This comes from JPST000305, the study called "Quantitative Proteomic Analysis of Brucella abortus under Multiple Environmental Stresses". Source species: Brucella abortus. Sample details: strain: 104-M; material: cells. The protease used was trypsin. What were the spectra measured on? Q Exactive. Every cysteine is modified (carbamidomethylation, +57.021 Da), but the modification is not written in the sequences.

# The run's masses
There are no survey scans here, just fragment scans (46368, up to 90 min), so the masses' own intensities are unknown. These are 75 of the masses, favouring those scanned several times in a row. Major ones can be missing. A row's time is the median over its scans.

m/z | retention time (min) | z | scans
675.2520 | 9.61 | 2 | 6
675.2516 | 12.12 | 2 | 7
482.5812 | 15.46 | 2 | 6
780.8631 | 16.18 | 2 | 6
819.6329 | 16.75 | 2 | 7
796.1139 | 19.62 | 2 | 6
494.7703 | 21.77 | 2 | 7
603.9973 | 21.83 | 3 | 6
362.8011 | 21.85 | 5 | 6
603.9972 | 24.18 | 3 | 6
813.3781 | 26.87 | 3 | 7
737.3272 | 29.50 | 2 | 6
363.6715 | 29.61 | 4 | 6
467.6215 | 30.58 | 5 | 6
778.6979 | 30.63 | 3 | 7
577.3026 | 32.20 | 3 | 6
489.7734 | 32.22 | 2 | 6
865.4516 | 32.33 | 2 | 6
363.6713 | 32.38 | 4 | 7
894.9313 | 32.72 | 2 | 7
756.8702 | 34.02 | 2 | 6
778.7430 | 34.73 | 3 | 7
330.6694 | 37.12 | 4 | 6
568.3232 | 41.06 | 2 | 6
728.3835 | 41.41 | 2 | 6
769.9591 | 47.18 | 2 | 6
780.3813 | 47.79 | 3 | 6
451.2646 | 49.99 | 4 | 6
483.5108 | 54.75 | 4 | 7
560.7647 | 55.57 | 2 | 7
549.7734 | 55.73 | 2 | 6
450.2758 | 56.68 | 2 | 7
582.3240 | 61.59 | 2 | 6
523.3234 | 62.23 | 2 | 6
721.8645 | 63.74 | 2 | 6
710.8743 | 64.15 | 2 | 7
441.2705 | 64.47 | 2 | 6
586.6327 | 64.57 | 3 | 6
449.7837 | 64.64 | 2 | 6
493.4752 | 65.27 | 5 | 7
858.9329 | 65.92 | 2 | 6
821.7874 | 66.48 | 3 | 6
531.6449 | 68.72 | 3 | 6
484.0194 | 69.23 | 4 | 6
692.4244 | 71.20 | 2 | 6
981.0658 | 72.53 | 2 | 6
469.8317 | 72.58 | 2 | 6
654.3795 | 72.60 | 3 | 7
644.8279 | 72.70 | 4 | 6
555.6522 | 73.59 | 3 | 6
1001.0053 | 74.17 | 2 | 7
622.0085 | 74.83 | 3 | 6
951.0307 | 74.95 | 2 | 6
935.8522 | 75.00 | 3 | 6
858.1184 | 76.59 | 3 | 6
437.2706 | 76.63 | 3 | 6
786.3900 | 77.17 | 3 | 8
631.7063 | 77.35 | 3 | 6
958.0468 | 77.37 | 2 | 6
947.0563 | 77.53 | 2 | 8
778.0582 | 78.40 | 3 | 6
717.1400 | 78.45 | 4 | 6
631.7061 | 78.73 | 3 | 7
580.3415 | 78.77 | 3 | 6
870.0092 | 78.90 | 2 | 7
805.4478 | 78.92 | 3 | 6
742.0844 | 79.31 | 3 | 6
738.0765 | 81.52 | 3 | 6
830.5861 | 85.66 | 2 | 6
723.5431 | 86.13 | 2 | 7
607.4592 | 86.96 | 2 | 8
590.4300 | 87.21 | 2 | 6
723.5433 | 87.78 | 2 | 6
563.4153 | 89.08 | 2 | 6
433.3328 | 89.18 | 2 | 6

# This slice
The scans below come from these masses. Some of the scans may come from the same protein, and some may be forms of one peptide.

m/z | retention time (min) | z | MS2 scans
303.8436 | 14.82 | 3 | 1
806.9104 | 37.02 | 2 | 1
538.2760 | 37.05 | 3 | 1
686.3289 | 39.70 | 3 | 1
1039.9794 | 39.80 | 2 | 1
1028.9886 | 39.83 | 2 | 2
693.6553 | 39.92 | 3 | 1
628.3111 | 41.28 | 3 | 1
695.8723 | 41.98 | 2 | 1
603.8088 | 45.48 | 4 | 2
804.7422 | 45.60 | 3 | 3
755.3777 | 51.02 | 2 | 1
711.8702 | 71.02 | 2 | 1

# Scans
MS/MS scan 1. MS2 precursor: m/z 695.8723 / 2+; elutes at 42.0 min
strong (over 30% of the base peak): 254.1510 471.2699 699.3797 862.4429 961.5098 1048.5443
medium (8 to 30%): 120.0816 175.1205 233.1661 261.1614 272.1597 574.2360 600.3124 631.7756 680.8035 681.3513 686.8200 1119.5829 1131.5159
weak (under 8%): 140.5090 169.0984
Best candidate: GTLASVYVEPQAR (confident, 99%)
From: Acetyltransferase, GNAT family (BruAb1_1826, Q57B43)
Fragment annotation: 175.1205 = y1, 254.1510 = b3-H2O, 272.1597 = b3, 471.2699 = y4, 600.3124 = y5, 699.3797 = y6, 862.4429 = y7, 961.5098 = y8, 1048.5443 = y9, 1119.5829 = y10

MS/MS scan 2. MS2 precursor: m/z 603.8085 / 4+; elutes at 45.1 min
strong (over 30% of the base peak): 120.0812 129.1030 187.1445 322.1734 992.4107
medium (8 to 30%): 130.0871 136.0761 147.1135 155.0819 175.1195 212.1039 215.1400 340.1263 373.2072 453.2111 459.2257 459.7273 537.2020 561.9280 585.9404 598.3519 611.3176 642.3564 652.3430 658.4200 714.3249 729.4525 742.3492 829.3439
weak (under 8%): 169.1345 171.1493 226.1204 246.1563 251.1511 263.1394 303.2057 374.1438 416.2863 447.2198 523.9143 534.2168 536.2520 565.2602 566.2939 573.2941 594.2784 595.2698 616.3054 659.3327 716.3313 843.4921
Best candidate: SDHIIPHFQNDAGHNAIEIGVK (fairly confident, 90%)
From: Zinc finger CHCC-type domain-containing protein (BruAb1_0764, Q57E02)
Fragment annotation: 120.0812 = imm F, 129.1030 = y1-H2O, 130.0871 = y1-NH3, 147.1135 = y1, 303.2057 = y3, 340.1263 = b3, 416.2863 = y4, 453.2111 = b4, 459.2257 = b12+++, 523.9143 = b14+++, 561.9280 = b15+++, 566.2939 = b5, 616.3054 = y17+++, 658.4200 = y6, 729.4525 = y7, 843.4921 = y8

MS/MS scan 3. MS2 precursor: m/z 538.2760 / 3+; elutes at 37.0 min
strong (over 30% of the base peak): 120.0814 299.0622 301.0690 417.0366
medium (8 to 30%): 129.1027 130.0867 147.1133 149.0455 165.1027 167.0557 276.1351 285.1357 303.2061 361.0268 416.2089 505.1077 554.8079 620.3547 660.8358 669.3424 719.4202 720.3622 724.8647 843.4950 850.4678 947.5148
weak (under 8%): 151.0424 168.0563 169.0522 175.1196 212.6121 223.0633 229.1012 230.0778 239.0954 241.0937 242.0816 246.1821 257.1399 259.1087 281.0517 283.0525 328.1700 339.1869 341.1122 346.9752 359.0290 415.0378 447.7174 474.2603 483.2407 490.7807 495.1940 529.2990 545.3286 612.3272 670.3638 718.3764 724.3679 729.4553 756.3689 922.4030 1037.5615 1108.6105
Compared with scan 2, the neutral mass is about 799.40 Da lighter. Recurring here: scan 2's y1, y3, y7 and y8.
Best candidate: FQNDAGHNAIEIGVK (confident, 99%)
From: Zinc finger CHCC-type domain-containing protein (BruAb1_0764, Q57E02)
Fragment annotation: 120.0814 = imm F, 129.1027 = y1-H2O, 130.0867 = y1-NH3, 147.1133 = y1, 246.1821 = y2, 259.1087 = b2-NH3, 276.1351 = b2, 303.2061 = y3, 490.7807 = y9++, 545.3286 = y5, 554.8079 = y11++, 612.3272 = y12++, 660.8358 = y13-NH3++, 669.3424 = y13++, 724.3679 = y14-H2O++, 724.8647 = y14-NH3++, 729.4553 = y7, 843.4950 = y8, 1037.5615 = y10, 1108.6105 = y11

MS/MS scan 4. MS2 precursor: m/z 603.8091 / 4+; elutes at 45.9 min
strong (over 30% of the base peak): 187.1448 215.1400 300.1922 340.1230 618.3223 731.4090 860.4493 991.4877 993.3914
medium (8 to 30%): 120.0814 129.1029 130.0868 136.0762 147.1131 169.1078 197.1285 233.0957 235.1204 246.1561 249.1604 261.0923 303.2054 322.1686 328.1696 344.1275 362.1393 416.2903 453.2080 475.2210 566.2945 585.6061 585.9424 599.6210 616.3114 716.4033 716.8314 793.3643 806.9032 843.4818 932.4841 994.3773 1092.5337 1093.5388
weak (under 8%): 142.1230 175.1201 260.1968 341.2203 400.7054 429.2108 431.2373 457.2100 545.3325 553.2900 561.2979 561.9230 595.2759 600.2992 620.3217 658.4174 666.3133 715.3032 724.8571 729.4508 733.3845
The same precursor as scan 2. The peaks in common include that scan's b15+++, y1, y3, y4, y6, y7, y8 and y17+++.
Best candidate: SDHIIPHFQNDAGHNAIEIGVK (confident, 99%)
From: Zinc finger CHCC-type domain-containing protein (BruAb1_0764, Q57E02)
Fragment annotation: 120.0814 = imm F, 129.1029 = y1-H2O, 130.0868 = y1-NH3, 147.1131 = y1, 303.2054 = y3, 340.1230 = b3, 400.7054 = b7++, 416.2903 = y4, 453.2080 = b4, 545.3325 = y5, 553.2900 = y20++++, 561.9230 = b15+++, 566.2945 = b5, 585.6061 = b16+++, 585.9424 = b16+++ iso1, 616.3114 = y17+++, 658.4174 = y6, 666.3133 = b18+++, 716.8314 = b13++, 724.8571 = y14-NH3++, 729.4508 = y7, 733.3845 = y14++, 806.9032 = y15++, 843.4818 = y8

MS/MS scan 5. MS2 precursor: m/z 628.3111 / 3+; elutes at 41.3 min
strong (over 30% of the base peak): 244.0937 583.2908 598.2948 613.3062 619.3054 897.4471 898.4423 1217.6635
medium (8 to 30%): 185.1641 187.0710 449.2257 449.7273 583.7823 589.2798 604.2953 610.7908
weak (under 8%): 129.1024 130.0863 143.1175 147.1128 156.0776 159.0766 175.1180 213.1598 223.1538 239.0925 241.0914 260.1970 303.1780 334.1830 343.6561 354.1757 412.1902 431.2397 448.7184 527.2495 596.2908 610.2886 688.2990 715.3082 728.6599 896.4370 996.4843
Best candidate: not identified

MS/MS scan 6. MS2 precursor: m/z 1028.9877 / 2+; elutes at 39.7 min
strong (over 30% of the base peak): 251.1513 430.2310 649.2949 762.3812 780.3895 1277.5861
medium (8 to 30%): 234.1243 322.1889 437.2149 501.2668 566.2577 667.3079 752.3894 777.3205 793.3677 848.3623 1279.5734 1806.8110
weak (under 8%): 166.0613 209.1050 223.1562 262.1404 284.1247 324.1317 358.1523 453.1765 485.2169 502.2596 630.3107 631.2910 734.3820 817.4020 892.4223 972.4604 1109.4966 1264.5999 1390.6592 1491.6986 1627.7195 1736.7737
Best candidate: LHADETIPAGCVYEAPADK (confident, 99%)
From: Zinc finger CHCC-type domain-containing protein (BruAb1_0764, Q57E02)
Fragment annotation: 209.1050 = internal-HA, 223.1562 = a2, 251.1513 = b2, 262.1404 = y2, 284.1247 = internal-PAD, 322.1889 = b3, 324.1317 = internal-HAD, 430.2310 = y4, 437.2149 = b4, 453.1765 = internal-HADE, 485.2169 = internal-PAGCV, 501.2668 = y5, 566.2577 = b5, 630.3107 = y6, 649.2949 = b6-H2O, 667.3079 = b6, 752.3894 = a7, 762.3812 = b7-H2O, 780.3895 = b7, 793.3677 = y7, 1109.4966 = y10, 1264.5999 = b12, 1277.5861 = y12, 1390.6592 = y13, 1806.8110 = y17

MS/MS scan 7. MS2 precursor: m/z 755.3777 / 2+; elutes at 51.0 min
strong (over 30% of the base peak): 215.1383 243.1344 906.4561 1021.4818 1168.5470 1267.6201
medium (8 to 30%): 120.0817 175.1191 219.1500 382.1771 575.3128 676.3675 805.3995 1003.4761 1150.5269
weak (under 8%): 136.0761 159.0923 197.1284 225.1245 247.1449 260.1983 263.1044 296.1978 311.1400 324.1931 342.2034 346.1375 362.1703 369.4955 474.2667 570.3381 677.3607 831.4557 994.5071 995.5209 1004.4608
Best candidate: EIVFDTETTGLER (confident, 99%)
From: DNA polymerase III subunit epsilon (dnaQ, Q57AI7)
Fragment annotation: 120.0817 = imm F, 175.1191 = y1, 215.1383 = a2, 219.1500 = internal-VF-CO, 225.1245 = b2-H2O, 243.1344 = b2, 247.1449 = internal-VF, 263.1044 = internal-FD, 324.1931 = b3-H2O, 342.2034 = b3, 362.1703 = internal-VFD, 474.2667 = y4, 575.3128 = y5, 676.3675 = y6, 805.3995 = y7, 906.4561 = y8, 1003.4761 = y9-H2O, 1004.4608 = y9-NH3, 1021.4818 = y9, 1150.5269 = y10-H2O, 1168.5470 = y10, 1267.6201 = y11

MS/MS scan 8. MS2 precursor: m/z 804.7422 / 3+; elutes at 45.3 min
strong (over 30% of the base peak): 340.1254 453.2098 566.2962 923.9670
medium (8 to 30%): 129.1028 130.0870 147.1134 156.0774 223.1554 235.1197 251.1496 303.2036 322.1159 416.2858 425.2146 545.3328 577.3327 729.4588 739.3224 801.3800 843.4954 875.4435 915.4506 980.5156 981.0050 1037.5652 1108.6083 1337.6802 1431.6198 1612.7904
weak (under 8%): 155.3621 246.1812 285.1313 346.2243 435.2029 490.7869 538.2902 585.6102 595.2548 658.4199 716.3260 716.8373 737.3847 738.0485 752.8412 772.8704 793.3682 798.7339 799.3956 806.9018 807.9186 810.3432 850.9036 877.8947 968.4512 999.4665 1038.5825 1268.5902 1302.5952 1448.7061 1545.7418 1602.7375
Same neutral mass as scan 2, in a different charge state and at about the same time. Recurring here: scan 2's b4, b5, y1, y3, y4, y6, y7 and y8.
Best candidate: SDHIIPHFQNDAGHNAIEIGVK (confident, 99%)
From: Zinc finger CHCC-type domain-containing protein (BruAb1_0764, Q57E02)
Fragment annotation: 129.1028 = y1-H2O, 130.0870 = y1-NH3, 147.1134 = y1, 223.1554 = internal-HI-CO, 235.1197 = internal-PH, 246.1812 = y2, 251.1496 = internal-HI, 303.2036 = y3, 322.1159 = b3-H2O, 340.1254 = b3, 416.2858 = y4, 425.2146 = a4, 435.2029 = b4-H2O, 453.2098 = b4, 490.7869 = y9++, 545.3328 = y5, 566.2962 = b5, 658.4199 = y6, 716.8373 = b13++, 729.4588 = y7, 737.3847 = y20+++, 739.3224 = internal-PHFQND, 798.7339 = prec-H2O+++, 806.9018 = y15++, 843.4954 = y8, 875.4435 = y16++, 877.8947 = b16++, 915.4506 = y17-NH3++, 923.9670 = y17++, 980.5156 = y18++, 1037.5652 = y10, 1108.6083 = y11, 1337.6802 = y13, 1448.7061 = y14-NH3, 1612.7904 = y15

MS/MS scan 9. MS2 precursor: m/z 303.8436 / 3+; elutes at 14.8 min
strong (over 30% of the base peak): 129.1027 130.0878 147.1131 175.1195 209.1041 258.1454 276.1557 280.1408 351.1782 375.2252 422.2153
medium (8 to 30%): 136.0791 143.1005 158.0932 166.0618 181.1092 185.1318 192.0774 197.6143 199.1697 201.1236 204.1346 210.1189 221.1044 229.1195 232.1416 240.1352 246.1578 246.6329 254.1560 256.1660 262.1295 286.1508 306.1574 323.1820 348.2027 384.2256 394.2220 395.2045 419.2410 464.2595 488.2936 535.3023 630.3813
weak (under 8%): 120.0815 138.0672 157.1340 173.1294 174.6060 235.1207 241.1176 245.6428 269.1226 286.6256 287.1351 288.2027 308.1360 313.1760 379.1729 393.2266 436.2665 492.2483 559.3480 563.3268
Best candidate: AAHAALVEK (confident, 99%)
From: DNA polymerase III subunit epsilon (dnaQ, Q57AI7)
Fragment annotation: 129.1027 = y1-H2O, 130.0878 = y1-NH3, 147.1131 = y1, 181.1092 = internal-AH-CO, 201.1236 = internal-VE-CO, 209.1041 = internal-AH, 229.1195 = internal-VE, 256.1660 = internal-AAL, 258.1454 = y2-H2O, 262.1295 = b3-H2O, 276.1557 = y2, 280.1408 = b3, 323.1820 = a4, 351.1782 = b4, 375.2252 = y3, 384.2256 = y7++, 393.2266 = internal-HAAL, 394.2220 = a5, 422.2153 = b5, 535.3023 = b6, 559.3480 = y5, 630.3813 = y6

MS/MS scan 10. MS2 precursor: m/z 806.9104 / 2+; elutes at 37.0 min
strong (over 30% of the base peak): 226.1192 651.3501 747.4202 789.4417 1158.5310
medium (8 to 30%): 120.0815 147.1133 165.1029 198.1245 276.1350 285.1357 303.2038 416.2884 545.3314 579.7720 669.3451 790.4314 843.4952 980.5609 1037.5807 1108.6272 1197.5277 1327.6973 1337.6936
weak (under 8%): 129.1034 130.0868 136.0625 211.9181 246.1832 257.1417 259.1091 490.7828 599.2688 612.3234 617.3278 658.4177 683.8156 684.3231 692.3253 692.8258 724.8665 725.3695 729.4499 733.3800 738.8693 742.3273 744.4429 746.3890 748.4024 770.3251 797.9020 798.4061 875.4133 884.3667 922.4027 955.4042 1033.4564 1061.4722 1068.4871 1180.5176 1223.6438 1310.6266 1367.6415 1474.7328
Same neutral mass as scan 3, at another charge and at about the same time. Shared peaks include scan 3's y5, y7, y8, y9++, y10, y11, y12++ and y13++.
Best candidate: FQNDAGHNAIEIGVK (confident, 99%)
From: Zinc finger CHCC-type domain-containing protein (BruAb1_0764, Q57E02)
Fragment annotation: 120.0815 = imm F, 129.1034 = y1-H2O, 130.0868 = y1-NH3, 147.1133 = y1, 246.1832 = y2, 259.1091 = b2-NH3, 276.1350 = b2, 303.2038 = y3, 416.2884 = y4, 490.7828 = y9++, 545.3314 = y5, 599.2688 = b11++, 612.3234 = y12++, 658.4177 = y6, 669.3451 = y13++, 684.3231 = b13++, 724.8665 = y14-NH3++, 725.3695 = y14-NH3++ iso1, 729.4499 = y7, 733.3800 = y14++, 742.3273 = a7, 770.3251 = b7, 797.9020 = prec-H2O++, 798.4061 = prec-NH3++, 843.4952 = y8, 884.3667 = b8, 955.4042 = b9, 980.5609 = y9, 1037.5807 = y10, 1068.4871 = b10, 1108.6272 = y11, 1180.5176 = b11-NH3, 1197.5277 = b11, 1223.6438 = y12, 1310.6266 = b12, 1337.6936 = y13, 1367.6415 = b13

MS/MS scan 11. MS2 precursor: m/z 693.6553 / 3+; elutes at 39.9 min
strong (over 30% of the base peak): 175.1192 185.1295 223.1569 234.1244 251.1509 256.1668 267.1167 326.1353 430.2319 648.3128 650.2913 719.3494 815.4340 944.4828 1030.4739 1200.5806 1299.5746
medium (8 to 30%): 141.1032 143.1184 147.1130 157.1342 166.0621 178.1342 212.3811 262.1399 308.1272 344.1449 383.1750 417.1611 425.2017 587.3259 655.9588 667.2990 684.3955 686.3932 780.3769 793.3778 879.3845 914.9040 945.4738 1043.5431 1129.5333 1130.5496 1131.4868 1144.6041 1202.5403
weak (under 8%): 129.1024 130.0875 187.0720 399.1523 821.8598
Compared with scan 6, the neutral mass is about 21.98 Da heavier. The peaks in common include that scan's b2, b6, b7, y2 and y4. Shifted by that mass: scan 6's y10 to 1131.4868, y12 to 1299.5746.
Best candidate: LHADETIPAGCVYEAPADK plus a sodium ion in place of a proton (+21.982 Da), site not determined (fairly confident, 90%)
From: Zinc finger CHCC-type domain-containing protein (BruAb1_0764, Q57E02)
Fragment annotation: 129.1024 = y1-H2O, 130.0875 = y1-NH3, 147.1130 = y1, 223.1569 = a2, 251.1509 = b2, 262.1399 = y2, 417.1611 = internal-ADET, 430.2319 = y4, 650.2913 = y12++, 655.9588 = y18+++, 667.2990 = b6, 780.3769 = b7, 821.8598 = y15++, 879.3845 = y16++, 914.9040 = y17++, 1131.4868 = y10, 1299.5746 = y12

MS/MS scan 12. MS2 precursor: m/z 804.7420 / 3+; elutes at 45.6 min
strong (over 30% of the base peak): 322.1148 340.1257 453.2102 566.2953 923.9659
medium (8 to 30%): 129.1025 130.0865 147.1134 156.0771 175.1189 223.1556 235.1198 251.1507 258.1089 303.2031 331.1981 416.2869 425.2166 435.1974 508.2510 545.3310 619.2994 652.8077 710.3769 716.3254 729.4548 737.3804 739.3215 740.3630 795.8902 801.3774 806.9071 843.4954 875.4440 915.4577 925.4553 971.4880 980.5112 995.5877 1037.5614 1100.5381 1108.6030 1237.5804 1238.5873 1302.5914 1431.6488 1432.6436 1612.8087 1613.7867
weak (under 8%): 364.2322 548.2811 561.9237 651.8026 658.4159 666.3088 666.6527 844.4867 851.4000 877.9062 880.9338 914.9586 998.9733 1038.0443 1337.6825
Same precursor as scan 8 and at about the same time. Recurring here: scan 8's y8, y11, y13, y15, y15++, y16++, y17++ and y18++.
Best candidate: SDHIIPHFQNDAGHNAIEIGVK (confident, 99%)
From: Zinc finger CHCC-type domain-containing protein (BruAb1_0764, Q57E02)
Fragment annotation: 129.1025 = y1-H2O, 130.0865 = y1-NH3, 147.1134 = y1, 223.1556 = internal-HI-CO, 235.1198 = internal-PH, 251.1507 = internal-HI, 303.2031 = y3, 322.1148 = b3-H2O, 340.1257 = b3, 364.2322 = internal-HII, 416.2869 = y4, 425.2166 = a4, 435.1974 = b4-H2O, 453.2102 = b4, 545.3310 = y5, 548.2811 = b5-H2O, 566.2953 = b5, 652.8077 = b11++, 658.4159 = y6, 729.4548 = y7, 739.3215 = internal-PHFQND, 806.9071 = y15++, 843.4954 = y8, 875.4440 = y16++, 877.9062 = b16++, 914.9586 = y17-H2O++, 915.4577 = y17-NH3++, 923.9659 = y17++, 980.5112 = y18++, 998.9733 = b18++, 1108.6030 = y11, 1337.6825 = y13, 1612.8087 = y15

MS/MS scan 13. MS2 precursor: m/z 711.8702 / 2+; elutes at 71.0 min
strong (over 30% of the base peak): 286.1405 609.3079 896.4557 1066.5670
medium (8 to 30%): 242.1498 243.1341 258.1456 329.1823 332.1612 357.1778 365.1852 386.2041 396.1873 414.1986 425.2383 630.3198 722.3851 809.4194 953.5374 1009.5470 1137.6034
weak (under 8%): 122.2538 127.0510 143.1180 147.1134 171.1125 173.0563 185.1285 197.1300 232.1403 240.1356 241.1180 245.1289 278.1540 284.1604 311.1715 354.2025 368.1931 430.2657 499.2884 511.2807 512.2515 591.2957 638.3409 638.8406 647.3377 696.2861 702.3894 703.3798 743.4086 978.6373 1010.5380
Best candidate: no reliable match

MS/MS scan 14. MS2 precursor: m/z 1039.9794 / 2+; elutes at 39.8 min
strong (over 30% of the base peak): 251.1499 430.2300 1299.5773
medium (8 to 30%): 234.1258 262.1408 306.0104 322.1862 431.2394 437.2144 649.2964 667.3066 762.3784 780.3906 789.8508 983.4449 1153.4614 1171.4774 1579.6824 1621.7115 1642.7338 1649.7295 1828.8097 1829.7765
The same neutral mass as scan 11, in a different charge state and at about the same time. Recurring here: that scan's b2, b6, b7, y2, y4 and y12.
Best candidate: LHADETIPAGCVYEAPADK, carrying a sodium ion in place of a proton (+21.982 Da) at an undetermined site (fairly confident, 90%)
From: Zinc finger CHCC-type domain-containing protein (BruAb1_0764, Q57E02)
Fragment annotation: 251.1499 = b2, 262.1408 = y2, 322.1862 = b3, 430.2300 = y4, 437.2144 = b4, 649.2964 = b6-H2O, 667.3066 = b6, 762.3784 = b7-H2O, 780.3906 = b7, 789.8508 = b14++, 983.4449 = y18++, 1299.5773 = y12, 1642.7338 = y15, 1649.7295 = b15, 1828.8097 = y17

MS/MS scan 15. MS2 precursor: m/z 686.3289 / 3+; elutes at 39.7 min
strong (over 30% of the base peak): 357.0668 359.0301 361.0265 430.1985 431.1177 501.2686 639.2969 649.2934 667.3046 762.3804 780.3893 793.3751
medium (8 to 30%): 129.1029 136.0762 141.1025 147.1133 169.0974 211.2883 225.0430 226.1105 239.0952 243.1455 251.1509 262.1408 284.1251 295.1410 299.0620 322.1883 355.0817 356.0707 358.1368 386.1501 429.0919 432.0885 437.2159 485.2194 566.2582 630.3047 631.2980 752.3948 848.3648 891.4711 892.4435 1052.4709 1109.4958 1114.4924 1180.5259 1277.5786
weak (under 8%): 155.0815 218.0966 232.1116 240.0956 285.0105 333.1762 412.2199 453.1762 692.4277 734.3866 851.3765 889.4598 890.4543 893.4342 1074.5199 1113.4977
The same neutral mass as scan 6, at another charge and at about the same time. The peaks in common include scan 6's b6, b7, y2, y5, y6, y7, y10 and y12.
Best candidate: LHADETIPAGCVYEAPADK (confident, 99%)
From: Zinc finger CHCC-type domain-containing protein (BruAb1_0764, Q57E02)
Fragment annotation: 129.1029 = y1-H2O, 136.0762 = imm Y, 141.1025 = internal-PA-CO, 147.1133 = y1, 169.0974 = internal-PA, 251.1509 = b2, 262.1408 = y2, 284.1251 = internal-PAD, 322.1883 = b3, 333.1762 = y3, 386.1501 = internal-PAGC, 412.2199 = y4-H2O, 437.2159 = b4, 453.1762 = internal-HADE, 485.2194 = internal-PAGCV, 501.2686 = y5, 566.2582 = b5, 630.3047 = y6, 639.2969 = y12++, 649.2934 = b6-H2O, 667.3046 = b6, 752.3948 = a7, 762.3804 = b7-H2O, 780.3893 = b7, 793.3751 = y7, 892.4435 = y8, 1052.4709 = y9, 1109.4958 = y10, 1180.5259 = y11, 1277.5786 = y12

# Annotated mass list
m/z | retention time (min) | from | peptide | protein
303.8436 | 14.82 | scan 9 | AAHAALVEK | dnaQ
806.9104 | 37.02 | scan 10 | FQNDAGHNAIEIGVK | Zinc finger CHCC-type domain-containing protein (Q57E02)
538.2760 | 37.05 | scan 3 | FQNDAGHNAIEIGVK | Zinc finger CHCC-type domain-containing protein (Q57E02)
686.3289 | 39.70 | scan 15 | LHADETIPAGCVYEAPADK | Zinc finger CHCC-type domain-containing protein (Q57E02)
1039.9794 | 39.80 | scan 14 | LHADETIPAGCVYEAPADK and a sodium ion in place of a proton (+21.982 Da), position not fixed by the fragments | Zinc finger CHCC-type domain-containing protein (Q57E02)
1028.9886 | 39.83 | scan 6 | LHADETIPAGCVYEAPADK | Zinc finger CHCC-type domain-containing protein (Q57E02)
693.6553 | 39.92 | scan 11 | LHADETIPAGCVYEAPADK and a sodium ion in place of a proton (+21.982 Da), position not fixed by the fragments | Zinc finger CHCC-type domain-containing protein (Q57E02)
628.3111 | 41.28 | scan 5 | unknown | -
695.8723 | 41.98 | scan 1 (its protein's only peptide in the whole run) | GTLASVYVEPQAR | Acetyltransferase, GNAT family (Q57B43) (rests on one peptide)
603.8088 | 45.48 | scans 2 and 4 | SDHIIPHFQNDAGHNAIEIGVK | Zinc finger CHCC-type domain-containing protein (Q57E02)
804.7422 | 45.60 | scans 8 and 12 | SDHIIPHFQNDAGHNAIEIGVK | Zinc finger CHCC-type domain-containing protein (Q57E02)
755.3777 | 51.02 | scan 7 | EIVFDTETTGLER | dnaQ
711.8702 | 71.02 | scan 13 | unknown | -

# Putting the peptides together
- Scans 2, 3, 4, 6, 8, 10, 11, 12, 14 and 15: 3 peptides of Zinc finger CHCC-type domain-containing protein (BruAb1_0764, Q57E02). These scans cover residues 2-23 and 64-82 of its 84 residues.
- Scans 7 and 9: 2 peptides of DNA polymerase III subunit epsilon (dnaQ, Q57AI7). These scans cover residues 3-15 and 214-222 of its 234 residues.